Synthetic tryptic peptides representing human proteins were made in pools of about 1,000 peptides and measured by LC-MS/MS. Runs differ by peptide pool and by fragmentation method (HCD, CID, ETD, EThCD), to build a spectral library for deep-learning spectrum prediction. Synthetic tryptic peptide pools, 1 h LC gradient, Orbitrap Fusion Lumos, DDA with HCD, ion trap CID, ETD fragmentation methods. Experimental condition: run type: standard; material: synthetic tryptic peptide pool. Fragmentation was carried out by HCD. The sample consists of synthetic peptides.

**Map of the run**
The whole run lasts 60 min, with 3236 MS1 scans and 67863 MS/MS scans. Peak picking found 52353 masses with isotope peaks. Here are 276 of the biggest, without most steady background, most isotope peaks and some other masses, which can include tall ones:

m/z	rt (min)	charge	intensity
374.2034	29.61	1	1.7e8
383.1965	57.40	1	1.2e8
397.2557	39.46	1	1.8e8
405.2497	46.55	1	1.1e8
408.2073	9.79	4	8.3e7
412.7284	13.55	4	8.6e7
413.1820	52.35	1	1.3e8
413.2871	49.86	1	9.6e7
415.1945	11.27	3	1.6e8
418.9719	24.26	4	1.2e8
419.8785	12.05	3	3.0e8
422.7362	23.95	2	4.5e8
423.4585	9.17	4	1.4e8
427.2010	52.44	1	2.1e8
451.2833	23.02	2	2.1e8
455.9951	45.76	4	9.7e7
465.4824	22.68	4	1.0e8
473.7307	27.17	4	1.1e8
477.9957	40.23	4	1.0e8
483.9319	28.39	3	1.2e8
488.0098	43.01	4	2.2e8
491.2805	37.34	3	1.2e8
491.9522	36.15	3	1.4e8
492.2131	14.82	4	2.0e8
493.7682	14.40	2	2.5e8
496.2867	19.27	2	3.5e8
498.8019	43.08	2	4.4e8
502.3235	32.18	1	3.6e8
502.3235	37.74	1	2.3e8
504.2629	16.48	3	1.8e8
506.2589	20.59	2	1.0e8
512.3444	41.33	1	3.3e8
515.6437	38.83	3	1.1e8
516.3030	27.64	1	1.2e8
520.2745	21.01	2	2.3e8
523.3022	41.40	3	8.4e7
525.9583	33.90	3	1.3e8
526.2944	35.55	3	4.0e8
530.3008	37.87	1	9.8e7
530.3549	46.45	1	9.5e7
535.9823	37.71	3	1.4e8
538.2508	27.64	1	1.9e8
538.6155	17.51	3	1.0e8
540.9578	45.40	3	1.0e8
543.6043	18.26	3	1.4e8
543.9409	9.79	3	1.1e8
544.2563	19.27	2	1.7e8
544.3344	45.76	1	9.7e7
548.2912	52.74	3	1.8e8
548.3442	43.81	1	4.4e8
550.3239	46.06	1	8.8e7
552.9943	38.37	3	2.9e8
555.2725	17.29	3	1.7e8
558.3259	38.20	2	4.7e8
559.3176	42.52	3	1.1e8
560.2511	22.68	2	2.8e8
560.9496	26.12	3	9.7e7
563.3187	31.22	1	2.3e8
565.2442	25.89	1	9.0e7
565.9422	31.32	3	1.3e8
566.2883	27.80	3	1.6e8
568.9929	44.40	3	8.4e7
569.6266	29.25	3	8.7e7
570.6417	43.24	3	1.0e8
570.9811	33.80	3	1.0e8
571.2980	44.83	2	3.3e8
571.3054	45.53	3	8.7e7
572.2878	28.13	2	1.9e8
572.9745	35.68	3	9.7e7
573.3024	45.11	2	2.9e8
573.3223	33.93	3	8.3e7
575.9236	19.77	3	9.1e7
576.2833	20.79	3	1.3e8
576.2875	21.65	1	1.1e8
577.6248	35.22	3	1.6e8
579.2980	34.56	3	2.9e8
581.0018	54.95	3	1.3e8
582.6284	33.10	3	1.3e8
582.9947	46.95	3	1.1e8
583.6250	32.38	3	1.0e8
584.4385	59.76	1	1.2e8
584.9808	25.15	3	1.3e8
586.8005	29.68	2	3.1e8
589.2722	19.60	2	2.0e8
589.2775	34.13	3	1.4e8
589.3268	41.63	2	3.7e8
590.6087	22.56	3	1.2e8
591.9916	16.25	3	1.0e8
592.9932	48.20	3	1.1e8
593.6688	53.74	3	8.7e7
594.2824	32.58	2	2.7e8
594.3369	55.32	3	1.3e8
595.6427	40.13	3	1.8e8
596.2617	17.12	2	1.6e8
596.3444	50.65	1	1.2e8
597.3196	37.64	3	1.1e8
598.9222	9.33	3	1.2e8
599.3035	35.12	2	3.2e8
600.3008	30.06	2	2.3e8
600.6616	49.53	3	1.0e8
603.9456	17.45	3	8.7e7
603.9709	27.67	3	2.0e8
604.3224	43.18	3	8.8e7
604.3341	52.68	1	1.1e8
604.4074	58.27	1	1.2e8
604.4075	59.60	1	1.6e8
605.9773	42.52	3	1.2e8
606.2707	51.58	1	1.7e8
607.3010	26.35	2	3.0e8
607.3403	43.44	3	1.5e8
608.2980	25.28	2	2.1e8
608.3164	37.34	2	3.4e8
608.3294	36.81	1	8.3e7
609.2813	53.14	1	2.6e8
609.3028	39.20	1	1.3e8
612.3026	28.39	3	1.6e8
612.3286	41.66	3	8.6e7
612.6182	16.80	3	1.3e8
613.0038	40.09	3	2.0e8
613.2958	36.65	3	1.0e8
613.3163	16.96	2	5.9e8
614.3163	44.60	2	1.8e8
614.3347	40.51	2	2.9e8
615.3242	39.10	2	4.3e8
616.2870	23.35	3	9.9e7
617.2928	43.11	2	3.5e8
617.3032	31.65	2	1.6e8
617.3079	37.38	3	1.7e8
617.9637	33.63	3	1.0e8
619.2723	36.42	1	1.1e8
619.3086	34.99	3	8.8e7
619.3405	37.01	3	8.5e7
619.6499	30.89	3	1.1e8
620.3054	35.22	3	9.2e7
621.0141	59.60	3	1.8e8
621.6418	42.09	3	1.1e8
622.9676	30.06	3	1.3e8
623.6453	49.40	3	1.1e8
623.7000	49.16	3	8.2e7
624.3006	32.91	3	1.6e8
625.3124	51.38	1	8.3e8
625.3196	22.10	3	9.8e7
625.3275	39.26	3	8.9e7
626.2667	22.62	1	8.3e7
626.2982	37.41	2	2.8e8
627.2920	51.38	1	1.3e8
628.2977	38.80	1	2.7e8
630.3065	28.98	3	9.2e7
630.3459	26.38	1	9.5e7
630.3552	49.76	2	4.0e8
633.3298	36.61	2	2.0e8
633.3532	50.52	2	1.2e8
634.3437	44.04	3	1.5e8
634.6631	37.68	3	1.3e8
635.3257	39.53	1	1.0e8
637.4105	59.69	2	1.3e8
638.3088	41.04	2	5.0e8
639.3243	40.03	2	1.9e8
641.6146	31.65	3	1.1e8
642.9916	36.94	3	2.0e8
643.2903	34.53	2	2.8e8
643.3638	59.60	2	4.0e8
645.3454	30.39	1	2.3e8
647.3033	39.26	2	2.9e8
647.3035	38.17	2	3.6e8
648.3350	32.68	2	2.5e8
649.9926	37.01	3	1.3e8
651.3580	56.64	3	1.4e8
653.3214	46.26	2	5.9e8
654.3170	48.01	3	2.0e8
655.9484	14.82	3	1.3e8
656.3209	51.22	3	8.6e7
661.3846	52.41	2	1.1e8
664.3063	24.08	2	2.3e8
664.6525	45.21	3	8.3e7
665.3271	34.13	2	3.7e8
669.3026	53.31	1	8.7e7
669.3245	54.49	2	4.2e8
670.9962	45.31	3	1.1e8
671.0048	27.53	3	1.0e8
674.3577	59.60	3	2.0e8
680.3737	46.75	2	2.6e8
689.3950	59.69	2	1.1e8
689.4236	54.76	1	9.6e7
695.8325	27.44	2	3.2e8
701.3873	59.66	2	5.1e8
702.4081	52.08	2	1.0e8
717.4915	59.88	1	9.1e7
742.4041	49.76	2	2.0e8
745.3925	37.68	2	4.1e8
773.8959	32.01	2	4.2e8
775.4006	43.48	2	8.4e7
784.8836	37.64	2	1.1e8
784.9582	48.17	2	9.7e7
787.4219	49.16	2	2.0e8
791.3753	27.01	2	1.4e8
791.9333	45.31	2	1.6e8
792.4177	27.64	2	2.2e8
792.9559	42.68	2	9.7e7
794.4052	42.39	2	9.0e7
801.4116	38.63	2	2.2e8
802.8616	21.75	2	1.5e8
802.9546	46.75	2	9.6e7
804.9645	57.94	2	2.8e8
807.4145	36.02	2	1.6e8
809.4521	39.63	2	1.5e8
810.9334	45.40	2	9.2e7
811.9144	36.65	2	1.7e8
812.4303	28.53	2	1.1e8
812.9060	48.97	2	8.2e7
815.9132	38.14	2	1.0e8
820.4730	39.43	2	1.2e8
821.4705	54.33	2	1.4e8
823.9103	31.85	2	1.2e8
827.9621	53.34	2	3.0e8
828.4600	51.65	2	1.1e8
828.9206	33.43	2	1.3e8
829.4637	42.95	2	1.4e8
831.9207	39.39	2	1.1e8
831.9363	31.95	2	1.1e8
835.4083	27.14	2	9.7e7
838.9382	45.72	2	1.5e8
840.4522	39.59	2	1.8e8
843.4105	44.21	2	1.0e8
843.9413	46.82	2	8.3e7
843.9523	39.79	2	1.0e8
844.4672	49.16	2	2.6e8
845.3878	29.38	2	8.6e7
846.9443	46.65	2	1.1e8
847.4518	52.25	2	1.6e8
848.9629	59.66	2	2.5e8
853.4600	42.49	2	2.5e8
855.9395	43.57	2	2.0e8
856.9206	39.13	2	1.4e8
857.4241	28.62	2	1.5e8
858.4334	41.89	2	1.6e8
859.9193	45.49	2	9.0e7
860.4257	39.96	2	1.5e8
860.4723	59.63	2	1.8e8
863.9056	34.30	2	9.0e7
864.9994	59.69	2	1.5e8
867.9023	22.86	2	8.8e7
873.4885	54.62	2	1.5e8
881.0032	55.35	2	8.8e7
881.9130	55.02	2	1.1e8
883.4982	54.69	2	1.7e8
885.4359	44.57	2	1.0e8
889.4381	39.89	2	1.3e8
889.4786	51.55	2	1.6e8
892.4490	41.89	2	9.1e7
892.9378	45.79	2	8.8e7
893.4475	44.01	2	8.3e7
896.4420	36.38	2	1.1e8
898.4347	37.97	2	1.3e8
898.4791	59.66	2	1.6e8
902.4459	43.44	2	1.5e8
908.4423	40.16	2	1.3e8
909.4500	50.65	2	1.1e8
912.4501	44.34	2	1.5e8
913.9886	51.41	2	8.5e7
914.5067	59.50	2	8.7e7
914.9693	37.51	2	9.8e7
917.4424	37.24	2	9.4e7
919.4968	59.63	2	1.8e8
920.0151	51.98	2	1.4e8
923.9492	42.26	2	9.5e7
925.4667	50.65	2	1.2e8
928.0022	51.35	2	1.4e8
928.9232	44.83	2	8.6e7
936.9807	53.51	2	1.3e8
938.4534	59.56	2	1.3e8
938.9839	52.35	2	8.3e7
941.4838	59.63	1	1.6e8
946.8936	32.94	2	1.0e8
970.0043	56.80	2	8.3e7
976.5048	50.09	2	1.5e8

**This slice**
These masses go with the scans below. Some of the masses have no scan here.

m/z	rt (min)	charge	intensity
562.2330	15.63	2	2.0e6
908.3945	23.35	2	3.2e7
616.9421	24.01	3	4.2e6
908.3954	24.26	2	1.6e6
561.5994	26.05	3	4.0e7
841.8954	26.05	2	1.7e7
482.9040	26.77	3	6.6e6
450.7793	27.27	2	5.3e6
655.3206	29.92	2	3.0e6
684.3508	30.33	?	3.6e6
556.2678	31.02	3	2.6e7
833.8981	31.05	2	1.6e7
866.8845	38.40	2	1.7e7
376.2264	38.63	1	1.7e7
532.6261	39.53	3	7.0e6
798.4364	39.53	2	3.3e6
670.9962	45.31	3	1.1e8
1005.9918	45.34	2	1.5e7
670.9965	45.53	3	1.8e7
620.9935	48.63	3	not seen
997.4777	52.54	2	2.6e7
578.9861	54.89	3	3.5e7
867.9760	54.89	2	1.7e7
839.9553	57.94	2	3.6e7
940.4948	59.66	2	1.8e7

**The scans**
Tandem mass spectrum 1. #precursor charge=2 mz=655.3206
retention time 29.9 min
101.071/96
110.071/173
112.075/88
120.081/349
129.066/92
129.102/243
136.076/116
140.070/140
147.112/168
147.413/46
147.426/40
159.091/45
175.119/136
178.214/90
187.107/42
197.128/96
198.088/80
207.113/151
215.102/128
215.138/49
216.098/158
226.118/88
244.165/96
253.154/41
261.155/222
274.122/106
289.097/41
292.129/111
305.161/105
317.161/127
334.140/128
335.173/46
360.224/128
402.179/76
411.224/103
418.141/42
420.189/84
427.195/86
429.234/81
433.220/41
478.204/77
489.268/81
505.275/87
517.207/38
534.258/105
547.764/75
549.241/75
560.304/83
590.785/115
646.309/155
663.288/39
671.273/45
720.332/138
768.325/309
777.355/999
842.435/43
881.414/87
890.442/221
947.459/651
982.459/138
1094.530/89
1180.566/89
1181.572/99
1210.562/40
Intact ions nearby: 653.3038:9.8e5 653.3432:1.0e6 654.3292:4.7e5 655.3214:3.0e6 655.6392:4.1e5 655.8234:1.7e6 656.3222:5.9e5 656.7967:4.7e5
What each peak is: 671.273 -> y6; 768.325 -> y7; 881.414 -> y8; 982.459 -> y9; 1210.562 -> y11; 215.102 -> b2; 429.234 -> b4; 411.224 -> b4-H2O; 187.107 -> a2; 646.309 -> parent-H2O^2; 478.204 -> PHNE internal; 549.241 -> PHNEA internal; 663.288 -> PHNEAN internal; 110.071 -> imm H
Call: VDITLPHNEANS, probability 95%

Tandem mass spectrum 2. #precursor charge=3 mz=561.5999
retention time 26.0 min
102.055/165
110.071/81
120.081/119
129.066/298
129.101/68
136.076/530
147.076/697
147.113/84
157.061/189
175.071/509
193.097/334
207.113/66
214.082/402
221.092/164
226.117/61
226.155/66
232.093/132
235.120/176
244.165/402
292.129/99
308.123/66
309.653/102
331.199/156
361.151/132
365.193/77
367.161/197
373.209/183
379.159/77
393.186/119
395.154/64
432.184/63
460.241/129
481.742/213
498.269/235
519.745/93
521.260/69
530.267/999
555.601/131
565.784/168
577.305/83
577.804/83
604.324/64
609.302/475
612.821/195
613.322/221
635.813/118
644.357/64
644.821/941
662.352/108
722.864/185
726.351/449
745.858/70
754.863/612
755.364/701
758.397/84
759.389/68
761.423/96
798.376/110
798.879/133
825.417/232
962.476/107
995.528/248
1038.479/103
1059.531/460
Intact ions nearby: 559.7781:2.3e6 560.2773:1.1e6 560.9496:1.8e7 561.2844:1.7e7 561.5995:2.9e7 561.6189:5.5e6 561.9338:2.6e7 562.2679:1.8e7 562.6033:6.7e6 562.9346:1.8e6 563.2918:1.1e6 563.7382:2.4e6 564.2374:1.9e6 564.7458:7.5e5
What each peak is: 147.113 -> y1; 244.165 -> y2; 331.199 -> y3; 726.351 -> y6; 825.417 -> y7; 962.476 -> y8; 481.742 -> y8^2; 1059.531 -> y9; 530.267 -> y9^2; 565.784 -> y10^2; 609.302 -> y11^2; 644.821 -> y12^2; 754.863 -> y14^2; 798.376 -> y15^2; 175.071 -> b2; 232.093 -> b3; 395.154 -> b4; 129.101 -> y1-H2O; 226.155 -> y2-H2O; 662.352 -> y6-CH4SO; 761.423 -> y7-CH4SO; 995.528 -> y9-CH4SO; 498.269 -> y9-CH4SO^2; 521.260 -> y9-H2O^2; 577.305 -> y11-CH4SO^2; 612.821 -> y12-CH4SO^2; 635.813 -> y12-H2O^2; 722.864 -> y14-CH4SO^2; 745.858 -> y14-H2O^2; 157.061 -> b2-H2O; 214.082 -> b3-H2O; 147.076 -> a2; 367.161 -> a4; 555.601 -> parent-H2O^3; 193.097 -> GY-CO internal; 221.092 -> GY internal; 235.120 -> PH internal; 292.129 -> GYA internal; 308.123 -> SGY internal; 379.159 -> SGYA internal; 393.186 -> SAPH internal; 110.071 -> imm H; 120.081 -> imm F; 136.076 -> imm Y; 577.804 -> y11-CH4SO^2+i; 613.322 -> y12-CH4SO^2+i; 755.364 -> y14^2+i; 798.879 -> y15^2+i
Call: SSGYASAPHVTM(ox)FSPK, probability 99%

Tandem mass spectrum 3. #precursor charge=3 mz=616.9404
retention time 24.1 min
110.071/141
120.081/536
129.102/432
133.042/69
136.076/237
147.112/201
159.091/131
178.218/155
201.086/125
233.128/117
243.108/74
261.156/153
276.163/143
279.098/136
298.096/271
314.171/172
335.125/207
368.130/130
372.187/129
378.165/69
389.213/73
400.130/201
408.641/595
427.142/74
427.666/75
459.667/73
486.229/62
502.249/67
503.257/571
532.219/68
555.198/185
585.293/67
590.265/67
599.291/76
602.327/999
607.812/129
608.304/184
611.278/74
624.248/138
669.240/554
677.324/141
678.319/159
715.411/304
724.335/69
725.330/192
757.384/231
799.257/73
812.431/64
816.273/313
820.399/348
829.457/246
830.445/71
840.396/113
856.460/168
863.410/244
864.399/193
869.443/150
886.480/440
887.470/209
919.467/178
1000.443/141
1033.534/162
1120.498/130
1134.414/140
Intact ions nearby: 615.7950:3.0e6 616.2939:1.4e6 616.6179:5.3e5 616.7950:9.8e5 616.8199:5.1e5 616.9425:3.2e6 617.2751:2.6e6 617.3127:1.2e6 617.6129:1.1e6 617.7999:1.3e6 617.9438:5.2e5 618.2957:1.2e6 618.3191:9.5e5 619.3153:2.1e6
What each peak is: 147.112 -> y1; 261.156 -> y2; 389.213 -> y3; 503.257 -> y4; 602.327 -> y5; 715.411 -> y6; 829.457 -> y7; 886.480 -> y8; 1033.534 -> y9; 298.096 -> b2; 427.142 -> b3; 555.198 -> b4; 669.240 -> b5; 335.125 -> b5^2; 816.273 -> b6; 408.641 -> b6^2; 1134.414 -> b9; 624.248 -> b10^2; 129.102 -> y1-H2O; 372.187 -> y3-NH3; 486.229 -> y4-NH3; 585.293 -> y5-NH3; 812.431 -> y7-NH3; 869.443 -> y8-NH3; 799.257 -> b6-NH3; 400.130 -> b6-NH3^2; 133.042 -> a1; 611.278 -> parent-NH3^3; 243.108 -> QN internal; 110.071 -> imm H; 120.081 -> imm F; 887.470 -> y8+i
Call: C(cam)HEQNM(ox)FGNIVNQNK, probability 99%

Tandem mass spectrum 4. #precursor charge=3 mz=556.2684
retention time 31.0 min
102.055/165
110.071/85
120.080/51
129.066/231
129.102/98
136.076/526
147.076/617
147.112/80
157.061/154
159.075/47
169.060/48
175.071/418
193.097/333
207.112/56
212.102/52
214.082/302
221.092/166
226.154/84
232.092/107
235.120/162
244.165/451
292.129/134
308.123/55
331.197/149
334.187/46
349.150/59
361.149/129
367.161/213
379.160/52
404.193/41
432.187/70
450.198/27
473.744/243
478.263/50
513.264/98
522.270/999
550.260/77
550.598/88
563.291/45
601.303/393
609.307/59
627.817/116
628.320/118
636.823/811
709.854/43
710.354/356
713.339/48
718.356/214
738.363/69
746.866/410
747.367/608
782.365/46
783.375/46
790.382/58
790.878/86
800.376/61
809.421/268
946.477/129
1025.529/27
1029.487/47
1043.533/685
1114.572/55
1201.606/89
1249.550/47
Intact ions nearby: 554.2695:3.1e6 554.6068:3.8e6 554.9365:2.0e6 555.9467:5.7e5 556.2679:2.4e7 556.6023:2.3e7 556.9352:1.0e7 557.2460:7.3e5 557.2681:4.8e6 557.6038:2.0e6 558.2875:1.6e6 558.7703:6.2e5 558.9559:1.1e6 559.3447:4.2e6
Against scan 2, the neutral mass is about 15.99 Da lighter. Recurring here: scan 2's b2, b3, y1, y2 and y3. Shifted by that mass, divided by the ion's charge: that scan's y6 to 710.354, y7 to 809.421, y8 to 946.477, y8^2 to 473.744, y9 to 1043.533.
What each peak is: 147.112 -> y1; 244.165 -> y2; 331.197 -> y3; 478.263 -> y4; 609.307 -> y5; 710.354 -> y6; 809.421 -> y7; 946.477 -> y8; 473.744 -> y8^2; 1043.533 -> y9; 522.270 -> y9^2; 1114.572 -> y10; 1201.606 -> y11; 601.303 -> y11^2; 636.823 -> y12^2; 718.356 -> y13^2; 746.866 -> y14^2; 790.382 -> y15^2; 175.071 -> b2; 232.092 -> b3; 129.102 -> y1-H2O; 226.154 -> y2-H2O; 1025.529 -> y9-H2O; 513.264 -> y9-H2O^2; 627.817 -> y12-H2O^2; 157.061 -> b2-H2O; 214.082 -> b3-H2O; 147.076 -> a2; 550.260 -> parent-H2O^3; 159.075 -> AS internal; 193.097 -> GY-CO internal; 221.092 -> GY internal; 235.120 -> PH internal; 292.129 -> GYA internal; 308.123 -> SGY internal; 334.187 -> PHV internal; 379.160 -> SGYA internal; 713.339 -> PHVTMF internal; 110.071 -> imm H; 120.080 -> imm F; 136.076 -> imm Y; 550.598 -> parent-H2O^3+i; 628.320 -> y12-H2O^2+i; 747.367 -> y14^2+i; 790.878 -> y15^2+i
Call: SSGYASAPHVTMFSPK, probability 99%

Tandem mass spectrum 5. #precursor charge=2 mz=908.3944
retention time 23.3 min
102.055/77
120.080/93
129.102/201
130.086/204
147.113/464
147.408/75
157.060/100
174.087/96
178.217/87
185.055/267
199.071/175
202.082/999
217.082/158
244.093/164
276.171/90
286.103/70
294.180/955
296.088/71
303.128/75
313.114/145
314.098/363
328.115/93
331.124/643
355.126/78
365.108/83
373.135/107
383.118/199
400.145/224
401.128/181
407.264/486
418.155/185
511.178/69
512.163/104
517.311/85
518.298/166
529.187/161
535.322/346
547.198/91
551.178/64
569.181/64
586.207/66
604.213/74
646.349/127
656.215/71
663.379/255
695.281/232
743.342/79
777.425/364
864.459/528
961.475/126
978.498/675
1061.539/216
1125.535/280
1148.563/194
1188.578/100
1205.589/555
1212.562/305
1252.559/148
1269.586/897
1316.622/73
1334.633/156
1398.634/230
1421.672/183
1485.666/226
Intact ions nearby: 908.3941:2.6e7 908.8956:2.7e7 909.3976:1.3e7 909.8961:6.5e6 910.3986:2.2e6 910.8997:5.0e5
What each peak is: 147.113 -> y1; 294.180 -> y2; 407.264 -> y3; 535.322 -> y4; 663.379 -> y5; 777.425 -> y6; 864.459 -> y7; 978.498 -> y8; 1125.535 -> y9; 1212.562 -> y10; 1269.586 -> y11; 1398.634 -> y12; 1485.666 -> y13; 202.082 -> b2; 331.124 -> b3; 418.155 -> b4; 547.198 -> b5; 129.102 -> y1-H2O; 130.086 -> y1-NH3; 276.171 -> y2-H2O; 517.311 -> y4-H2O; 518.298 -> y4-NH3; 646.349 -> y5-NH3; 961.475 -> y8-NH3; 1061.539 -> y9-CH4SO; 1148.563 -> y10-CH4SO; 1205.589 -> y11-CH4SO; 1252.559 -> y11-NH3; 1334.633 -> y12-CH4SO; 1421.672 -> y13-CH4SO; 185.055 -> b2-NH3; 313.114 -> b3-H2O; 314.098 -> b3-NH3; 400.145 -> b4-H2O; 401.128 -> b4-NH3; 529.187 -> b5-H2O; 586.207 -> b6-H2O; 174.087 -> a2; 303.128 -> a3; 199.071 -> ES-H2O internal; 217.082 -> ES internal; 244.093 -> NE internal; 102.055 -> imm E; 120.080 -> imm F
Call: SNESEGSM(ox)NSNQQLFK, probability 99%

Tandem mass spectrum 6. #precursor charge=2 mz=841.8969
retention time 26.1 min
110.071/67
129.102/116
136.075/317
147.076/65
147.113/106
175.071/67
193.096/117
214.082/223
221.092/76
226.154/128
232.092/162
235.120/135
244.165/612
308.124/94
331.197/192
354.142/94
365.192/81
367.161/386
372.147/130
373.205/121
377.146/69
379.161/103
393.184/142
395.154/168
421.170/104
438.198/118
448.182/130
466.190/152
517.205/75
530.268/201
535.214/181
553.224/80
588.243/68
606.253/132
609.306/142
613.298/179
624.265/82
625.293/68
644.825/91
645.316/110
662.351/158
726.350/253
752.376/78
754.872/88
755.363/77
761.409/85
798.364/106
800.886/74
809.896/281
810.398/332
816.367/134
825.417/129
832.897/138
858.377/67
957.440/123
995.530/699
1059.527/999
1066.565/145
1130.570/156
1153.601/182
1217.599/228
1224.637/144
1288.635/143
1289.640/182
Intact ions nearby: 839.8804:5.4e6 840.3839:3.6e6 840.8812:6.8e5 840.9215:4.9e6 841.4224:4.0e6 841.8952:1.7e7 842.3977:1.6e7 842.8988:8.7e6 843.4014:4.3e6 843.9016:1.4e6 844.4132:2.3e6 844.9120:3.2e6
Same neutral mass as scan 2, at another charge and at about the same time. Shared peaks include that scan's y3, y6, y7, y9, y9^2, y11^2, y12^2 and y14^2.
What each peak is: 147.113 -> y1; 244.165 -> y2; 331.197 -> y3; 625.293 -> y5; 726.350 -> y6; 825.417 -> y7; 1059.527 -> y9; 530.268 -> y9^2; 1130.570 -> y10; 1217.599 -> y11; 609.306 -> y11^2; 1288.635 -> y12; 644.825 -> y12^2; 754.872 -> y14^2; 175.071 -> b2; 232.092 -> b3; 395.154 -> b4; 466.190 -> b5; 553.224 -> b6; 624.265 -> b7; 858.377 -> b9; 957.440 -> b10; 129.102 -> y1-H2O; 226.154 -> y2-H2O; 662.351 -> y6-CH4SO; 761.409 -> y7-CH4SO; 995.530 -> y9-CH4SO; 1066.565 -> y10-CH4SO; 1153.601 -> y11-CH4SO; 1224.637 -> y12-CH4SO; 214.082 -> b3-H2O; 377.146 -> b4-H2O; 448.182 -> b5-H2O; 535.214 -> b6-H2O; 606.253 -> b7-H2O; 147.076 -> a2; 367.161 -> a4; 438.198 -> a5; 809.896 -> parent-CH4SO^2; 832.897 -> parent-H2O^2; 193.096 -> GY-CO internal; 221.092 -> GY internal; 235.120 -> PH internal; 308.124 -> SGY internal; 379.161 -> SGYA internal; 393.184 -> SAPH internal; 110.071 -> imm H; 136.075 -> imm Y; 645.316 -> y12^2+i; 755.363 -> y14^2+i; 810.398 -> parent-CH4SO^2+i; 1289.640 -> y12+i
Call: SSGYASAPHVTM(ox)FSPK, probability 99%

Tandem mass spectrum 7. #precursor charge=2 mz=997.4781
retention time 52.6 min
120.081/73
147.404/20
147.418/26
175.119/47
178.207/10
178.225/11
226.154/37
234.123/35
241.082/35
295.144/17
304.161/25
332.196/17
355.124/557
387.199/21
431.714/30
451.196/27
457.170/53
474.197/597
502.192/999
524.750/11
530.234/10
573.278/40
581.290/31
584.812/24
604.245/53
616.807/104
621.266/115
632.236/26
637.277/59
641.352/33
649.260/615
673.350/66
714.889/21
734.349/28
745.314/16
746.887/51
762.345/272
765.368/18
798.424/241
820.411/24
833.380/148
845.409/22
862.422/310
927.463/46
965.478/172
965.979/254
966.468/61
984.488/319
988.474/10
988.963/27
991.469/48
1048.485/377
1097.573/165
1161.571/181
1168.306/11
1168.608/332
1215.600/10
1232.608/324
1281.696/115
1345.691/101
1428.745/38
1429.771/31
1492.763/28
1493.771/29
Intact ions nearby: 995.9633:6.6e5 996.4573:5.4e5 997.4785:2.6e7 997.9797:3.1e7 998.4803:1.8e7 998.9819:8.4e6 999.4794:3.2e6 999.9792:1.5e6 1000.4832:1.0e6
What each peak is: 175.119 -> y1; 304.161 -> y2; 451.196 -> y3; 637.277 -> y4; 765.368 -> y5; 862.422 -> y6; 991.469 -> y7; 1048.485 -> y8; 524.750 -> y8^2; 1161.571 -> y9; 581.290 -> y9^2; 1232.608 -> y10; 616.807 -> y10^2; 1345.691 -> y11; 673.350 -> y11^2; 1492.763 -> y12; 746.887 -> y12^2; 820.411 -> y13^2; 241.082 -> b2; 355.124 -> b3; 502.192 -> b4; 649.260 -> b5; 762.345 -> b6; 833.380 -> b7; 387.199 -> y3-CH4SO; 573.278 -> y4-CH4SO; 798.424 -> y6-CH4SO; 927.463 -> y7-CH4SO; 984.488 -> y8-CH4SO; 1097.573 -> y9-CH4SO; 1168.608 -> y10-CH4SO; 584.812 -> y10-CH4SO^2; 1281.696 -> y11-CH4SO; 641.352 -> y11-CH4SO^2; 1428.745 -> y12-CH4SO; 714.889 -> y12-CH4SO^2; 632.236 -> b5-NH3; 745.314 -> b6-NH3; 474.197 -> a4; 621.266 -> a5; 734.349 -> a6; 965.478 -> parent-CH4SO^2; 988.474 -> parent-H2O^2; 988.963 -> parent-NH3^2; 226.154 -> PK internal; 295.144 -> FF internal; 332.196 -> FIA internal; 120.081 -> imm F; 965.979 -> parent-CH4SO^2+i; 966.468 -> parent-CH4SO^2+2i; 1429.771 -> y12-CH4SO+i; 1493.771 -> y12+i
Call: (pyro)-QENFFIALGEPKWM(ox)ER, probability 99%

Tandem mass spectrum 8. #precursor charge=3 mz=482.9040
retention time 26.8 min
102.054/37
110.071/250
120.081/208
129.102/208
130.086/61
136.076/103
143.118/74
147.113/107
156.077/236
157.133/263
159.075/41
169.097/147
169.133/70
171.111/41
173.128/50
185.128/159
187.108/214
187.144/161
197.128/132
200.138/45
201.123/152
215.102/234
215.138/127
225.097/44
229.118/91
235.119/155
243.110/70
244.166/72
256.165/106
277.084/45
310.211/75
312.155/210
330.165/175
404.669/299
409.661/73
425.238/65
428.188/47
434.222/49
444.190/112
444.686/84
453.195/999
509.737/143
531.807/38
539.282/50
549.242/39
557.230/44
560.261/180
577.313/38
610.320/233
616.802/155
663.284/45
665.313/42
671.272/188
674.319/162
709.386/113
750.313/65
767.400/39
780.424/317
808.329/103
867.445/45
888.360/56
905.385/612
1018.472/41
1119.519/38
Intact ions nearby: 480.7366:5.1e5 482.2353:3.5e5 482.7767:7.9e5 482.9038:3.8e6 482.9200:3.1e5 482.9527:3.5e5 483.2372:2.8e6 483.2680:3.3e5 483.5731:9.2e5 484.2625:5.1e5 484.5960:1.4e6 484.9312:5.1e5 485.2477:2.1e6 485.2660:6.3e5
Relative to scan 1, the neutral mass is about 137.06 Da heavier. Recurring here: that scan's b2. Moved by the same mass: that scan's y6 to 808.329 (y7 here), y7 to 905.385 (y8 here), y8 to 1018.472 (y9 here), y9 to 1119.519 (y10 here).
What each peak is: 156.077 -> y1; 243.110 -> y2; 428.188 -> y4; 557.230 -> y5; 671.272 -> y6; 808.329 -> y7; 404.669 -> y7^2; 905.385 -> y8; 453.195 -> y8^2; 1018.472 -> y9; 509.737 -> y9^2; 1119.519 -> y10; 560.261 -> y10^2; 616.802 -> y11^2; 674.319 -> y12^2; 215.102 -> b2; 225.097 -> y2-H2O; 888.360 -> y8-NH3; 444.190 -> y8-H2O^2; 444.686 -> y8-NH3^2; 665.313 -> y12-H2O^2; 187.108 -> a2; 187.144 -> IT-CO internal; 197.128 -> IT-H2O internal; 201.123 -> DI-CO internal; 215.138 -> IT internal; 229.118 -> DI internal; 235.119 -> PH internal; 312.155 -> DIT-H2O internal; 330.165 -> DIT internal; 549.242 -> PHNEA internal; 663.284 -> PHNEAN internal; 102.054 -> imm E; 110.071 -> imm H
Call: VDITLPHNEANSH, probability 99%

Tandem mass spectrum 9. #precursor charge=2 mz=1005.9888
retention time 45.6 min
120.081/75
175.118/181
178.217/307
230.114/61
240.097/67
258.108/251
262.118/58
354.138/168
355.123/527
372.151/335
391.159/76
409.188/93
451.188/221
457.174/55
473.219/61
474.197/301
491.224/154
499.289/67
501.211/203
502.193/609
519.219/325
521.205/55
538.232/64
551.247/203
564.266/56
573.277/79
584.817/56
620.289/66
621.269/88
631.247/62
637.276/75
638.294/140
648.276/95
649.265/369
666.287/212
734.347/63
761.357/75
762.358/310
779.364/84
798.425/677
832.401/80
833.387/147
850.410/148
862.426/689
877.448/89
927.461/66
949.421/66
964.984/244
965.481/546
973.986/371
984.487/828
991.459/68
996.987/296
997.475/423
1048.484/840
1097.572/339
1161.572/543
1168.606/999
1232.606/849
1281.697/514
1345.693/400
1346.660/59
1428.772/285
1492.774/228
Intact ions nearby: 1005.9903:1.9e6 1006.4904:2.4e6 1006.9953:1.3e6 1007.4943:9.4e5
Against scan 7, the neutral mass is about 17.02 Da heavier. Shared peaks include that scan's y4, y6, y7, y8, y9, y10, y11 and y12. Moved by the same mass: that scan's b2 to 258.108, b3 to 372.151, b4 to 519.219, b5 to 666.287, b6 to 779.364.
What each peak is: 175.118 -> y1; 637.276 -> y4; 862.426 -> y6; 991.459 -> y7; 1048.484 -> y8; 1161.572 -> y9; 1232.606 -> y10; 1345.693 -> y11; 1492.774 -> y12; 877.448 -> y14^2; 258.108 -> b2; 372.151 -> b3; 519.219 -> b4; 666.287 -> b5; 779.364 -> b6; 850.410 -> b7; 573.277 -> y4-CH4SO; 798.425 -> y6-CH4SO; 927.461 -> y7-CH4SO; 984.487 -> y8-CH4SO; 1097.572 -> y9-CH4SO; 1168.606 -> y10-CH4SO; 1281.697 -> y11-CH4SO; 1428.772 -> y12-CH4SO; 240.097 -> b2-H2O; 354.138 -> b3-H2O; 355.123 -> b3-NH3; 501.211 -> b4-H2O; 502.193 -> b4-NH3; 648.276 -> b5-H2O; 649.265 -> b5-NH3; 761.357 -> b6-H2O; 832.401 -> b7-H2O; 833.387 -> b7-NH3; 230.114 -> a2; 491.224 -> a4; 638.294 -> a5; 973.986 -> parent-CH4SO^2; 996.987 -> parent-H2O^2; 997.475 -> parent-NH3^2; 262.118 -> NF internal; 391.159 -> ENF internal; 409.188 -> NFF internal; 538.232 -> ENFF internal; 120.081 -> imm F
Call: QENFFIALGEPKWM(ox)ER, probability 99%

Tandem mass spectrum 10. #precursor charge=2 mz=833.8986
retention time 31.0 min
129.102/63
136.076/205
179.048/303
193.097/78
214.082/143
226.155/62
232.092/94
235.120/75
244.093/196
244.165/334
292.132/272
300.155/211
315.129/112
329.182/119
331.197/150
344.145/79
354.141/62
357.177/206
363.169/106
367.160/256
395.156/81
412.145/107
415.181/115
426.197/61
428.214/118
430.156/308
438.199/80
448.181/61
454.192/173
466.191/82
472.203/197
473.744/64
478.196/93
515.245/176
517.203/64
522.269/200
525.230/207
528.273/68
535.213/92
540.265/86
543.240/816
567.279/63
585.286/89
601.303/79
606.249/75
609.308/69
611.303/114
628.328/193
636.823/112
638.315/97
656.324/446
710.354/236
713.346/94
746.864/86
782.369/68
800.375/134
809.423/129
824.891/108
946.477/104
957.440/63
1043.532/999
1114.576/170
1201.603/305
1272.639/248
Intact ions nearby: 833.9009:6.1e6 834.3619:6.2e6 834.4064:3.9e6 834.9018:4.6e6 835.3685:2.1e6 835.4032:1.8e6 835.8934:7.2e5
The same neutral mass as scan 4, in a different charge state and at about the same time. The peaks in common include scan 4's y8^2, y9, y9^2, y10, y11, y11^2, y12^2 and y14^2.
What each peak is: 244.165 -> y2; 331.197 -> y3; 609.308 -> y5; 710.354 -> y6; 809.423 -> y7; 946.477 -> y8; 473.744 -> y8^2; 1043.532 -> y9; 522.269 -> y9^2; 1114.576 -> y10; 1201.603 -> y11; 601.303 -> y11^2; 1272.639 -> y12; 636.823 -> y12^2; 746.864 -> y14^2; 232.092 -> b3; 395.156 -> b4; 466.191 -> b5; 957.440 -> b10; 129.102 -> y1-H2O; 226.155 -> y2-H2O; 214.082 -> b3-H2O; 448.181 -> b5-H2O; 535.213 -> b6-H2O; 606.249 -> b7-H2O; 367.160 -> a4; 438.199 -> a5; 824.891 -> parent-H2O^2; 235.120 -> PH internal; 292.132 -> GYA internal; 713.346 -> PHVTMF internal; 136.076 -> imm Y
Call: SSGYASAPHVTMFSPK, probability 99%

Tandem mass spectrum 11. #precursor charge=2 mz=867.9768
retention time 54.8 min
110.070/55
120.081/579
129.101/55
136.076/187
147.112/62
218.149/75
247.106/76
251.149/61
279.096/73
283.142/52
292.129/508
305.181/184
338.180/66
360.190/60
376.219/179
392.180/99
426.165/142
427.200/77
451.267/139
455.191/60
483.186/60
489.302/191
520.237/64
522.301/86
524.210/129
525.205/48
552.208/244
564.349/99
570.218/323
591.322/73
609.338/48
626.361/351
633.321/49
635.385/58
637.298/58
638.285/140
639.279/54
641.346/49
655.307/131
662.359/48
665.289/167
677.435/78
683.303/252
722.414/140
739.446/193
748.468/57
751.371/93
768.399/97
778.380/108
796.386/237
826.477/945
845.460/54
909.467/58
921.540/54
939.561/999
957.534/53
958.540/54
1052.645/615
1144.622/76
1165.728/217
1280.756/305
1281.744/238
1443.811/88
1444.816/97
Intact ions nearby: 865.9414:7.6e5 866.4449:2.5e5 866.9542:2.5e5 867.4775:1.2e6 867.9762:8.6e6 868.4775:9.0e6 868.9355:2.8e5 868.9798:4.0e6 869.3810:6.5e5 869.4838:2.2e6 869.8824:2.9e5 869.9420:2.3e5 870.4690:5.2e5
What each peak is: 147.112 -> y1; 218.149 -> y2; 305.181 -> y3; 376.219 -> y4; 489.302 -> y5; 626.361 -> y6; 739.446 -> y7; 826.477 -> y8; 939.561 -> y9; 1052.645 -> y10; 1165.728 -> y11; 1280.756 -> y12; 1443.811 -> y13; 722.414 -> y13^2; 292.129 -> b3; 455.191 -> b4; 570.218 -> b5; 683.303 -> b6; 796.386 -> b7; 909.467 -> b8; 129.101 -> y1-H2O; 609.338 -> y6-NH3; 552.208 -> b5-H2O; 665.289 -> b6-H2O; 778.380 -> b7-H2O; 427.200 -> a4; 655.307 -> a6; 768.399 -> a7; 251.149 -> IH internal; 279.096 -> YD internal; 338.180 -> SIH internal; 392.180 -> YDL internal; 426.165 -> FYD internal; 451.267 -> ISIH internal; 483.186 -> GFYD internal; 110.070 -> imm H; 120.081 -> imm F; 136.076 -> imm Y; 1281.744 -> y12+i; 1444.816 -> y13+i
Call: SGFYDLLISIHLASAK, probability 99%

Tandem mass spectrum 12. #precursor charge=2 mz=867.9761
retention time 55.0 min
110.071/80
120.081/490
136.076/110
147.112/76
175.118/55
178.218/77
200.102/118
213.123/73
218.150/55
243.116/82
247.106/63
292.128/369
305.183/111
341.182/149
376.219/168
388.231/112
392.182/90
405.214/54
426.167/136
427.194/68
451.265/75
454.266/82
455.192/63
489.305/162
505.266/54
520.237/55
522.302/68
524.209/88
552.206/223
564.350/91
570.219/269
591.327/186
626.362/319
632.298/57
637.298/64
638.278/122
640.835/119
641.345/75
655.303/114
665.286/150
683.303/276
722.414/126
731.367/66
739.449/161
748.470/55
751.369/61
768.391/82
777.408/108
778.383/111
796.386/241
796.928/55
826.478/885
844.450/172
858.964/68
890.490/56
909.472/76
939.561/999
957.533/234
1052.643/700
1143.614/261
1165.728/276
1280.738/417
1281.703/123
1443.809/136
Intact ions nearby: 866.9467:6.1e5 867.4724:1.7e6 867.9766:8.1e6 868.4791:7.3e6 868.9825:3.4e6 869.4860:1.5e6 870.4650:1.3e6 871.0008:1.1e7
The same precursor as scan 11 and at about the same time. Shared peaks include scan 11's y6, y7, y8, y9, y10, y11, y13 and y13^2.
What each peak is: 147.112 -> y1; 218.150 -> y2; 305.183 -> y3; 376.219 -> y4; 489.305 -> y5; 626.362 -> y6; 739.449 -> y7; 826.478 -> y8; 939.561 -> y9; 1052.643 -> y10; 1165.728 -> y11; 1443.809 -> y13; 722.414 -> y13^2; 292.128 -> b3; 455.192 -> b4; 570.219 -> b5; 683.303 -> b6; 796.386 -> b7; 909.472 -> b8; 552.206 -> b5-H2O; 665.286 -> b6-H2O; 778.383 -> b7-H2O; 427.194 -> a4; 655.303 -> a6; 768.391 -> a7; 858.964 -> parent-H2O^2; 392.182 -> YDL internal; 426.167 -> FYD internal; 451.265 -> ISIH internal; 505.266 -> YDLL internal; 110.071 -> imm H; 120.081 -> imm F; 136.076 -> imm Y
Call: SGFYDLLISIHLASAK, probability 99%

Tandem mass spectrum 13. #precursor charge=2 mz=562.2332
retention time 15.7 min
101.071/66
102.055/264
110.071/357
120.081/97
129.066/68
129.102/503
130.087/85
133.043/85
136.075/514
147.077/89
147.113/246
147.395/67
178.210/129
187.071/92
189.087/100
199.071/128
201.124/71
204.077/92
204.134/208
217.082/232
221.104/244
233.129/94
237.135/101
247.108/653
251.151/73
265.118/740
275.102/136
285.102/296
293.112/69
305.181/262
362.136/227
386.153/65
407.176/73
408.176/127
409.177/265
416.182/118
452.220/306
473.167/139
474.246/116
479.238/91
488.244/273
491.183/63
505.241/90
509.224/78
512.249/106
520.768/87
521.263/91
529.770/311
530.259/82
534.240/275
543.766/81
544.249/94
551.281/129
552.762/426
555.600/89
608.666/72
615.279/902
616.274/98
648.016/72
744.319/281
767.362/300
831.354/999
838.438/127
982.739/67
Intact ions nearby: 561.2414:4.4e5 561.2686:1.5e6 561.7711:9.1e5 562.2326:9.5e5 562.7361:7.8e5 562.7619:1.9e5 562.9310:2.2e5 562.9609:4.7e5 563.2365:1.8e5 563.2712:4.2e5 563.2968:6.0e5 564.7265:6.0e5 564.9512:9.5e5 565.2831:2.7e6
What each peak is: 147.113 -> y1; 204.134 -> y2; 305.181 -> y3; 452.220 -> y4; 615.279 -> y5; 744.319 -> y6; 831.354 -> y7; 416.182 -> y7^2; 293.112 -> b2; 129.102 -> y1-H2O; 130.087 -> y1-NH3; 551.281 -> y5-CH4SO; 767.362 -> y7-CH4SO; 407.176 -> y7-H2O^2; 275.102 -> b2-H2O; 362.136 -> b3-H2O; 491.183 -> b4-H2O; 102.055 -> a1; 265.118 -> a2; 189.087 -> SE-CO internal; 199.071 -> SE-H2O internal; 217.082 -> SE internal; 136.075 -> imm Y; 616.274 -> y5+i
Call: EYSEYM(ox)TGK, probability 99%

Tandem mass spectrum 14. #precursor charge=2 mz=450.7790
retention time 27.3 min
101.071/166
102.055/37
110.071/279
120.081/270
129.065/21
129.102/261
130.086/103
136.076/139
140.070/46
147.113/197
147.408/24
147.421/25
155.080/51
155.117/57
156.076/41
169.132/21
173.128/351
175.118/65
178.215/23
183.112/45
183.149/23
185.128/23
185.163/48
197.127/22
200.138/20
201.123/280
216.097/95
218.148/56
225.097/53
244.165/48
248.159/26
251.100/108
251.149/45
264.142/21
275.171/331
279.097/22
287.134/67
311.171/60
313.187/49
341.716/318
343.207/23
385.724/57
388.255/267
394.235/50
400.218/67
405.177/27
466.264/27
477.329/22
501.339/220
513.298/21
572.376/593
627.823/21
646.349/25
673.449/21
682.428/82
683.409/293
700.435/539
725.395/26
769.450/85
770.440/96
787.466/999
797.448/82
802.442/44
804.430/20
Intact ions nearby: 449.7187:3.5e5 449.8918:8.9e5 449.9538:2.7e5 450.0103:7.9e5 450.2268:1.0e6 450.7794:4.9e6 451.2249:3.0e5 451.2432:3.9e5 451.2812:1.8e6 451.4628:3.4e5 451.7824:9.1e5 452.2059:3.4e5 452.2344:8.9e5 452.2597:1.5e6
What each peak is: 147.113 -> y1; 218.148 -> y2; 275.171 -> y3; 388.255 -> y4; 501.339 -> y5; 572.376 -> y6; 700.435 -> y7; 787.466 -> y8; 394.235 -> y8^2; 201.123 -> b2; 400.218 -> b4; 513.298 -> b5; 683.409 -> b7; 129.102 -> y1-H2O; 130.086 -> y1-NH3; 200.138 -> y2-H2O; 769.450 -> y8-H2O; 770.440 -> y8-NH3; 385.724 -> y8-NH3^2; 183.112 -> b2-H2O; 311.171 -> b3-H2O; 173.128 -> a2; 129.065 -> GA internal; 185.128 -> AL internal; 216.097 -> SQ internal; 287.134 -> SQA internal; 313.187 -> QAL internal; 101.071 -> imm Q
Call: LSQALLGAK, probability 99%

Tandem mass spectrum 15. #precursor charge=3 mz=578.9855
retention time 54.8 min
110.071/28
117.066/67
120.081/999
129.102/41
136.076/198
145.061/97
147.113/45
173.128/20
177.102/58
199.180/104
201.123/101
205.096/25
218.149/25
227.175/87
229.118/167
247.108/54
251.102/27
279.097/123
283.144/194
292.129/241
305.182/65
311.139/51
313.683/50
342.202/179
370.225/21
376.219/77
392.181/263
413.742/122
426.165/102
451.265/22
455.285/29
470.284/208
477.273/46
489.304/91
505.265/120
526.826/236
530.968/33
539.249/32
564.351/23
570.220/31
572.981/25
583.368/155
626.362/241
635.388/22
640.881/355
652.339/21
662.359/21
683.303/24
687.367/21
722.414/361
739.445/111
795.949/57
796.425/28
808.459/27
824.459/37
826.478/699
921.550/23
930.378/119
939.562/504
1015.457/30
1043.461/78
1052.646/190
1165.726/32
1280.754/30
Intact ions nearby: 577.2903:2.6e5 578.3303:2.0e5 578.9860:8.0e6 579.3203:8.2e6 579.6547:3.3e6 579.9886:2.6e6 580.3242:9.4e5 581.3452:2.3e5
The same neutral mass as scan 12, in a different charge state and at about the same time. Shared peaks include scan 12's y5, y6, y7, y8, y9, y10, y11 and y13^2.
What each peak is: 147.113 -> y1; 218.149 -> y2; 305.182 -> y3; 376.219 -> y4; 489.304 -> y5; 626.362 -> y6; 313.683 -> y6^2; 739.445 -> y7; 370.225 -> y7^2; 826.478 -> y8; 413.742 -> y8^2; 939.562 -> y9; 470.284 -> y9^2; 1052.646 -> y10; 526.826 -> y10^2; 1165.726 -> y11; 583.368 -> y11^2; 1280.754 -> y12; 640.881 -> y12^2; 722.414 -> y13^2; 795.949 -> y14^2; 530.968 -> y14^3; 824.459 -> y15^2; 145.061 -> b2; 292.129 -> b3; 570.220 -> b5; 683.303 -> b6; 129.102 -> y1-H2O; 201.123 -> y2-NH3; 808.459 -> y8-H2O; 921.550 -> y9-H2O; 117.066 -> a2; 572.981 -> parent-H2O^3; 177.102 -> GF-CO internal; 199.180 -> LL-CO internal; 205.096 -> GF internal; 227.175 -> LL internal; 229.118 -> DL internal; 251.102 -> YD-CO internal; 279.097 -> YD internal; 283.144 -> FY-CO internal; 311.139 -> FY internal; 342.202 -> DLL internal; 392.181 -> YDL internal; 426.165 -> FYD internal; 451.265 -> ISIH internal; 455.285 -> DLLI internal; 505.265 -> YDLL internal; 539.249 -> FYDL internal; 110.071 -> imm H; 120.081 -> imm F; 136.076 -> imm Y
Call: SGFYDLLISIHLASAK, probability 99%

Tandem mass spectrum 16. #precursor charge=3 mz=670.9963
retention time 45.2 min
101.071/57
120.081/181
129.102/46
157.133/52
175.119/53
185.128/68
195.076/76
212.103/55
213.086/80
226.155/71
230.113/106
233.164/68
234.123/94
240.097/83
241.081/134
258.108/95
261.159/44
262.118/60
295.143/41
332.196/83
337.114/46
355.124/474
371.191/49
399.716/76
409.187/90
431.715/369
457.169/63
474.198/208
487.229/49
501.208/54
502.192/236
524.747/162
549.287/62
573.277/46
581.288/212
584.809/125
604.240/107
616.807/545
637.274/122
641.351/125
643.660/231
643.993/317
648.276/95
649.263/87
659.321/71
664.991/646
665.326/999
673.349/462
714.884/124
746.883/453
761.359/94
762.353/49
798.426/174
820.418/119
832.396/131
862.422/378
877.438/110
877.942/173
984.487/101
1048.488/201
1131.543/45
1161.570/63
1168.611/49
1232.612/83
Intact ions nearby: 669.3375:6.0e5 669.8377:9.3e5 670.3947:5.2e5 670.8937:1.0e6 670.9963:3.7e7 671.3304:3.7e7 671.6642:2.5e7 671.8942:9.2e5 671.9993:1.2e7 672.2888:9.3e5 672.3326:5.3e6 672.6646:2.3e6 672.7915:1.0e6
The same neutral mass as scan 9, at another charge and at about the same time. Shared peaks include scan 9's b2, y1, y4, y6, y8, y9, y10 and y14^2.
What each peak is: 175.119 -> y1; 637.274 -> y4; 862.422 -> y6; 431.715 -> y6^2; 1048.488 -> y8; 524.747 -> y8^2; 1161.570 -> y9; 581.288 -> y9^2; 1232.612 -> y10; 616.807 -> y10^2; 673.349 -> y11^2; 746.883 -> y12^2; 820.418 -> y13^2; 877.438 -> y14^2; 258.108 -> b2; 573.277 -> y4-CH4SO; 798.426 -> y6-CH4SO; 399.716 -> y6-CH4SO^2; 487.229 -> y7-H2O^2; 984.487 -> y8-CH4SO; 549.287 -> y9-CH4SO^2; 1168.611 -> y10-CH4SO; 584.809 -> y10-CH4SO^2; 641.351 -> y11-CH4SO^2; 714.884 -> y12-CH4SO^2; 240.097 -> b2-H2O; 241.081 -> b2-NH3; 355.124 -> b3-NH3; 501.208 -> b4-H2O; 502.192 -> b4-NH3; 648.276 -> b5-H2O; 649.263 -> b5-NH3; 761.359 -> b6-H2O; 832.396 -> b7-H2O; 1131.543 -> b10-H2O; 101.071 -> a1; 230.113 -> a2; 664.991 -> parent-H2O^3; 665.326 -> parent-NH3^3; 157.133 -> IA-CO internal; 185.128 -> IA internal; 226.155 -> PK internal; 233.164 -> FI-CO internal; 234.123 -> NF-CO internal; 261.159 -> FI internal; 262.118 -> NF internal; 295.143 -> FF internal; 332.196 -> FIA internal; 371.191 -> ALGE internal; 409.187 -> NFF internal; 120.081 -> imm F; 762.353 -> b6-H2O+i; 877.942 -> y14^2+i
Call: QENFFIALGEPKWM(ox)ER, probability 99%

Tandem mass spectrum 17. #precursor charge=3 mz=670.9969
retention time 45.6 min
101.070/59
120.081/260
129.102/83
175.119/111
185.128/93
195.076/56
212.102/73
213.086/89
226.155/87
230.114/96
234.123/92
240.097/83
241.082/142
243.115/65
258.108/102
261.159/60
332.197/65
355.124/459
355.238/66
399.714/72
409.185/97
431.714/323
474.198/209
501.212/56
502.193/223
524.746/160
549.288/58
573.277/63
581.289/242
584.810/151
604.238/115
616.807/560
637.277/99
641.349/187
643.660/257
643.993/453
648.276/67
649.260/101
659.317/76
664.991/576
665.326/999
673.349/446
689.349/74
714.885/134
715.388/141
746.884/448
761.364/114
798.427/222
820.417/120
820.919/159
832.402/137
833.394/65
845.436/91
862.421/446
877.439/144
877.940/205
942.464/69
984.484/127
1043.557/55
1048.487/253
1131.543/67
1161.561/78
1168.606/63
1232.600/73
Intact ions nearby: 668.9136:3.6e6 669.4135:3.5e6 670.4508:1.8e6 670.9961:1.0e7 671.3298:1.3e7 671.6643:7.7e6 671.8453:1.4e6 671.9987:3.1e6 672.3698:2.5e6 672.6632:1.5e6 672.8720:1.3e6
The same precursor as scan 16 and at about the same time. Recurring here: that scan's y9, y9^2, y10, y10^2, y11^2, y12^2, y13^2 and y14^2.
What each peak is: 175.119 -> y1; 637.277 -> y4; 862.421 -> y6; 431.714 -> y6^2; 1048.487 -> y8; 524.746 -> y8^2; 1161.561 -> y9; 581.289 -> y9^2; 1232.600 -> y10; 616.807 -> y10^2; 673.349 -> y11^2; 746.884 -> y12^2; 820.417 -> y13^2; 877.439 -> y14^2; 258.108 -> b2; 573.277 -> y4-CH4SO; 798.427 -> y6-CH4SO; 399.714 -> y6-CH4SO^2; 984.484 -> y8-CH4SO; 549.288 -> y9-CH4SO^2; 1168.606 -> y10-CH4SO; 584.810 -> y10-CH4SO^2; 641.349 -> y11-CH4SO^2; 714.885 -> y12-CH4SO^2; 845.436 -> y14-CH4SO^2; 240.097 -> b2-H2O; 241.082 -> b2-NH3; 355.124 -> b3-NH3; 501.212 -> b4-H2O; 502.193 -> b4-NH3; 648.276 -> b5-H2O; 649.260 -> b5-NH3; 761.364 -> b6-H2O; 832.402 -> b7-H2O; 1131.543 -> b10-H2O; 101.070 -> a1; 230.114 -> a2; 664.991 -> parent-H2O^3; 665.326 -> parent-NH3^3; 185.128 -> IA internal; 226.155 -> PK internal; 261.159 -> FI internal; 332.197 -> FIA internal; 355.238 -> IALG internal; 409.185 -> NFF internal; 120.081 -> imm F; 715.388 -> y12-CH4SO^2+i; 820.919 -> y13^2+i; 833.394 -> b7-H2O+i; 877.940 -> y14^2+i
Call: QENFFIALGEPKWM(ox)ER, probability 99%

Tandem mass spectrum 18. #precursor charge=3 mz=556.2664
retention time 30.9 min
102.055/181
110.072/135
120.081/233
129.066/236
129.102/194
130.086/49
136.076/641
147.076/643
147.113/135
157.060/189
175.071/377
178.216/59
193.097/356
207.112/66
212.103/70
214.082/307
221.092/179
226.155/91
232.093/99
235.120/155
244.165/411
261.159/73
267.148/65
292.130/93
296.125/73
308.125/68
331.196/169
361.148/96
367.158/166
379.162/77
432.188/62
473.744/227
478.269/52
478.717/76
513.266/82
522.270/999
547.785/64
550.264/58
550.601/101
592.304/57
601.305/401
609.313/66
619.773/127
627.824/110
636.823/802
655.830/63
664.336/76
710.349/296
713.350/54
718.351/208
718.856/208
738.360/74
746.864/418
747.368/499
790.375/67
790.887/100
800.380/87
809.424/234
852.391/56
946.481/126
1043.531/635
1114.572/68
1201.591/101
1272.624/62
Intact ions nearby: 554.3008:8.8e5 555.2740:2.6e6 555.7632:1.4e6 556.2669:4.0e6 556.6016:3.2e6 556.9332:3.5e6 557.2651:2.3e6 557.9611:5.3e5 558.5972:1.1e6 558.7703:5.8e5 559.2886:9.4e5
The same neutral mass as scan 10, at another charge and at about the same time. The peaks in common include scan 10's y9, y9^2, y10, y11, y11^2, y12, y12^2 and y14^2.
What each peak is: 147.113 -> y1; 244.165 -> y2; 331.196 -> y3; 478.269 -> y4; 609.313 -> y5; 710.349 -> y6; 809.424 -> y7; 946.481 -> y8; 473.744 -> y8^2; 1043.531 -> y9; 522.270 -> y9^2; 1114.572 -> y10; 1201.591 -> y11; 601.305 -> y11^2; 1272.624 -> y12; 636.823 -> y12^2; 718.351 -> y13^2; 746.864 -> y14^2; 790.375 -> y15^2; 175.071 -> b2; 232.093 -> b3; 129.102 -> y1-H2O; 130.086 -> y1-NH3; 226.155 -> y2-H2O; 513.266 -> y9-H2O^2; 627.824 -> y12-H2O^2; 738.360 -> y14-NH3^2; 157.060 -> b2-H2O; 214.082 -> b3-H2O; 147.076 -> a2; 550.264 -> parent-H2O^3; 193.097 -> GY-CO internal; 221.092 -> GY internal; 235.120 -> PH internal; 292.130 -> GYA internal; 308.125 -> SGY internal; 379.162 -> SGYA internal; 713.350 -> PHVTMF internal; 110.072 -> imm H; 120.081 -> imm F; 136.076 -> imm Y; 550.601 -> parent-H2O^3+i; 718.856 -> y13^2+i; 747.368 -> y14^2+i; 790.887 -> y15^2+i
Call: SSGYASAPHVTMFSPK, probability 99%

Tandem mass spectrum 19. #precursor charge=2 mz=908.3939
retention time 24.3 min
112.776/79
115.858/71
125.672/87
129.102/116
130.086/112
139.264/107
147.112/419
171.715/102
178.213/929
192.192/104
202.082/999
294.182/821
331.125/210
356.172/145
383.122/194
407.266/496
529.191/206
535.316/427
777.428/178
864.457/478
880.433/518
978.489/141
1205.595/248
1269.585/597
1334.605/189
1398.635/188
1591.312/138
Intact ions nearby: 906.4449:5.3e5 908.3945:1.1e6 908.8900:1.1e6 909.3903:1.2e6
Same precursor as scan 5. Shared peaks include scan 5's y2, y3, y4, y6, y7, y8, y11 and y12.
What each peak is: 147.112 -> y1; 294.182 -> y2; 407.266 -> y3; 535.316 -> y4; 777.428 -> y6; 864.457 -> y7; 978.489 -> y8; 1269.585 -> y11; 1398.635 -> y12; 202.082 -> b2; 331.125 -> b3; 129.102 -> y1-H2O; 130.086 -> y1-NH3; 1205.595 -> y11-CH4SO; 529.191 -> b5-H2O
Call: SNESEGSM(ox)NSNQQLFK, probability 99%

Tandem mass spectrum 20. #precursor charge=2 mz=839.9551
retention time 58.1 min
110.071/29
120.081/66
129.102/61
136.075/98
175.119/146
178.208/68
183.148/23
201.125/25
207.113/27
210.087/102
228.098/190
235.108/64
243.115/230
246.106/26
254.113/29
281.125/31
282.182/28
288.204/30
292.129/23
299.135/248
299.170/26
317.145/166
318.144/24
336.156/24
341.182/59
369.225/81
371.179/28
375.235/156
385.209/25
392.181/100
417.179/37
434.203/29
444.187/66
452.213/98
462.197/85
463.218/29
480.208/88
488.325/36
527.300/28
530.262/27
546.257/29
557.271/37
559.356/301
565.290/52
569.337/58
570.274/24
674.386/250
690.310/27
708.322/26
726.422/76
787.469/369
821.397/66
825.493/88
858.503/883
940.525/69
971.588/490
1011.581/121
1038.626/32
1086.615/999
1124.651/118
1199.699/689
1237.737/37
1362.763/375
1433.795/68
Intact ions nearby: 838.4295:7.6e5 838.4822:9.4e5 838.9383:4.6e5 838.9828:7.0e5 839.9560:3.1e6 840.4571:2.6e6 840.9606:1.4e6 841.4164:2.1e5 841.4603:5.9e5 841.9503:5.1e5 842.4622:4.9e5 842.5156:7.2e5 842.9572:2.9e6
What each peak is: 175.119 -> y1; 288.204 -> y2; 375.235 -> y3; 559.356 -> y5; 674.386 -> y6; 787.469 -> y7; 858.503 -> y8; 971.588 -> y9; 1086.615 -> y10; 1199.699 -> y11; 1362.763 -> y12; 1433.795 -> y13; 246.106 -> b3; 317.145 -> b4; 480.208 -> b5; 708.322 -> b7; 821.397 -> b8; 228.098 -> b3-H2O; 299.135 -> b4-H2O; 462.197 -> b5-H2O; 690.310 -> b7-H2O; 452.213 -> a5; 201.125 -> LS internal; 207.113 -> AY-CO internal; 235.108 -> AY internal; 318.144 -> TAY-H2O internal; 336.156 -> TAY internal; 392.181 -> YLD internal; 463.218 -> AYLD internal; 136.075 -> imm Y
Call: GSTAYLDIALDALSIR, probability 99%
Probable co-eluting peptide: APC(cam)LLLADVPFLPPR (2+, m/z 839.97): 369.225 -> y3; 726.422 -> y6; 825.493 -> y7; 940.525 -> y8; 1124.651 -> y10; 1237.737 -> y11

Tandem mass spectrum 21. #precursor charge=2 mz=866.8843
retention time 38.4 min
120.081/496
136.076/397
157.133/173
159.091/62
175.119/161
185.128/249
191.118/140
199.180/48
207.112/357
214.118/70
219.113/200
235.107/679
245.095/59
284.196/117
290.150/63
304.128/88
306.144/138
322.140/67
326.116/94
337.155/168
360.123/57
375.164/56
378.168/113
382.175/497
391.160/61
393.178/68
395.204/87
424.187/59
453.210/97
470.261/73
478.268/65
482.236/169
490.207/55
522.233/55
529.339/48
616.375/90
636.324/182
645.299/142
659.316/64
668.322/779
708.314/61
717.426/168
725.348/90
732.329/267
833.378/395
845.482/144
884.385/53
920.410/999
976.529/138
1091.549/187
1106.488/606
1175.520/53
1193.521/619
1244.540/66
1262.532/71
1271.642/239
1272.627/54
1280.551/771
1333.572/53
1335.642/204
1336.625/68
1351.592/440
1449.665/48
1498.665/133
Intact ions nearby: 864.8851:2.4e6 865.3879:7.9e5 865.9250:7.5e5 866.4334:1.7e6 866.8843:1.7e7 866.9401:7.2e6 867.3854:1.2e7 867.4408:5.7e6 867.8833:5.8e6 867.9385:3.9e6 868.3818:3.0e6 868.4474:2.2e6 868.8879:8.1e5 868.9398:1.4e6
What each peak is: 175.119 -> y1; 395.204 -> y3; 482.236 -> y4; 645.299 -> y5; 732.329 -> y6; 833.378 -> y7; 920.410 -> y8; 1106.488 -> y9; 1193.521 -> y10; 1280.551 -> y11; 1351.592 -> y12; 1498.665 -> y13; 235.107 -> b2; 382.175 -> b3; 453.210 -> b4; 1175.520 -> y10-H2O; 1262.532 -> y11-H2O; 1333.572 -> y12-H2O; 522.233 -> b5-H2O; 207.112 -> a2; 191.118 -> AF-CO internal; 219.113 -> AF internal; 290.150 -> AFA internal; 306.144 -> FAS internal; 375.164 -> WST internal; 393.178 -> FASS internal; 120.081 -> imm F; 136.076 -> imm Y; 159.091 -> imm W
Call: YAFASSWSTSYSGYR, probability 99%

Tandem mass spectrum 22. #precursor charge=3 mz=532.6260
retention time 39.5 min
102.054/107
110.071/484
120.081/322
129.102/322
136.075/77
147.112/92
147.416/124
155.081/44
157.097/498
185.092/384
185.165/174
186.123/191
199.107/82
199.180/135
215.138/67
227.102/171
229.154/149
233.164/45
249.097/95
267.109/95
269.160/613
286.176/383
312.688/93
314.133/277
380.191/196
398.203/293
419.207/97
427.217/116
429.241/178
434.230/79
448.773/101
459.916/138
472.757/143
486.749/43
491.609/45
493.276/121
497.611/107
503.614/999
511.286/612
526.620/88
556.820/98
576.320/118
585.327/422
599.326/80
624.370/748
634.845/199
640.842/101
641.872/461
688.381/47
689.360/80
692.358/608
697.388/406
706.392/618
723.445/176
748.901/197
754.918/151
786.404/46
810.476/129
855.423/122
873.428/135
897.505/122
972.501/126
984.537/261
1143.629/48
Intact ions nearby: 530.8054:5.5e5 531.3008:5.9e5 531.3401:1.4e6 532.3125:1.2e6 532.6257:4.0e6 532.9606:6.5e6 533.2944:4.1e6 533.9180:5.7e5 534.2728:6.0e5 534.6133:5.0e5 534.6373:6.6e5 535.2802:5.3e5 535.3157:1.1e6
What each peak is: 269.160 -> y2; 398.203 -> y3; 511.286 -> y4; 624.370 -> y5; 312.688 -> y5^2; 723.445 -> y6; 810.476 -> y7; 897.505 -> y8; 984.537 -> y9; 556.820 -> y10^2; 585.327 -> y11^2; 641.872 -> y12^2; 706.392 -> y13^2; 754.918 -> y14^2; 503.614 -> y14^3; 185.092 -> b2; 314.133 -> b3; 427.217 -> b4; 786.404 -> b8; 873.428 -> b9; 972.501 -> b10; 486.749 -> b10^2; 380.191 -> y3-H2O; 493.276 -> y4-H2O; 576.320 -> y11-H2O^2; 697.388 -> y13-H2O^2; 855.423 -> b9-H2O; 157.097 -> a2; 526.620 -> parent-H2O^3; 186.123 -> GK internal; 199.107 -> PE-CO internal; 227.102 -> PE internal; 249.097 -> EH-H2O internal; 267.109 -> EH internal; 102.054 -> imm E; 110.071 -> imm H
Call: SPELGKSSSVLLEHL, probability 99%

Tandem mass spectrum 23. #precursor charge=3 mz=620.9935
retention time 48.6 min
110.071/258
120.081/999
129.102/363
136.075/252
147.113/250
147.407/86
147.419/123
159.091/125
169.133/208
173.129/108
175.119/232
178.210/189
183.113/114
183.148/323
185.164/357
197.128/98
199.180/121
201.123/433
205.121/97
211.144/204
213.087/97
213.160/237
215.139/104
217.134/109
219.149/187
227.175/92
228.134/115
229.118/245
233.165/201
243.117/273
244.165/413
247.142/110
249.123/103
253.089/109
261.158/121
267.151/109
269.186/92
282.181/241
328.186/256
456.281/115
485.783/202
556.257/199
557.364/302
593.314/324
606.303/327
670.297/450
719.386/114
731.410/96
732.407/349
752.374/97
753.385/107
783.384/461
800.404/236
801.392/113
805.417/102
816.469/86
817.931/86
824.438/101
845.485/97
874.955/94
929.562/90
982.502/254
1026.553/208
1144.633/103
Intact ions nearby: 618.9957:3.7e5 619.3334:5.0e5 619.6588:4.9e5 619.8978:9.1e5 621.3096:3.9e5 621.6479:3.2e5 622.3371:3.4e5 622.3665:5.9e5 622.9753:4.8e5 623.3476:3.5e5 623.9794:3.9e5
What each peak is: none made
Call: unknown

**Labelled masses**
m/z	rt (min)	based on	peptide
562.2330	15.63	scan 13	EYSEYM(ox)TGK
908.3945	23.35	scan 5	SNESEGSM(ox)NSNQQLFK
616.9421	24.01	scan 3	C(cam)HEQNM(ox)FGNIVNQNK
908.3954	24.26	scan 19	SNESEGSM(ox)NSNQQLFK
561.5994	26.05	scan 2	SSGYASAPHVTM(ox)FSPK
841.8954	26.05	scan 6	SSGYASAPHVTM(ox)FSPK
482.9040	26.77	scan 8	VDITLPHNEANSH
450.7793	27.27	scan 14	LSQALLGAK
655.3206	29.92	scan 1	VDITLPHNEANS
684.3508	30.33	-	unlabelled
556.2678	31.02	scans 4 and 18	SSGYASAPHVTMFSPK
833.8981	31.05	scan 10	SSGYASAPHVTMFSPK
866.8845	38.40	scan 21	YAFASSWSTSYSGYR
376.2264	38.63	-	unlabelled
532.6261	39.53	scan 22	SPELGKSSSVLLEHL
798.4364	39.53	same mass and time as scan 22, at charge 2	SPELGKSSSVLLEHL
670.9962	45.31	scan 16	QENFFIALGEPKWM(ox)ER
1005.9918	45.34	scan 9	QENFFIALGEPKWM(ox)ER
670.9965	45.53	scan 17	QENFFIALGEPKWM(ox)ER
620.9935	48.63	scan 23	unlabelled
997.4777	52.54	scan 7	(pyro)-QENFFIALGEPKWM(ox)ER
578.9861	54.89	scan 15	SGFYDLLISIHLASAK
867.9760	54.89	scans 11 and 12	SGFYDLLISIHLASAK
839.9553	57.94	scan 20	GSTAYLDIALDALSIR
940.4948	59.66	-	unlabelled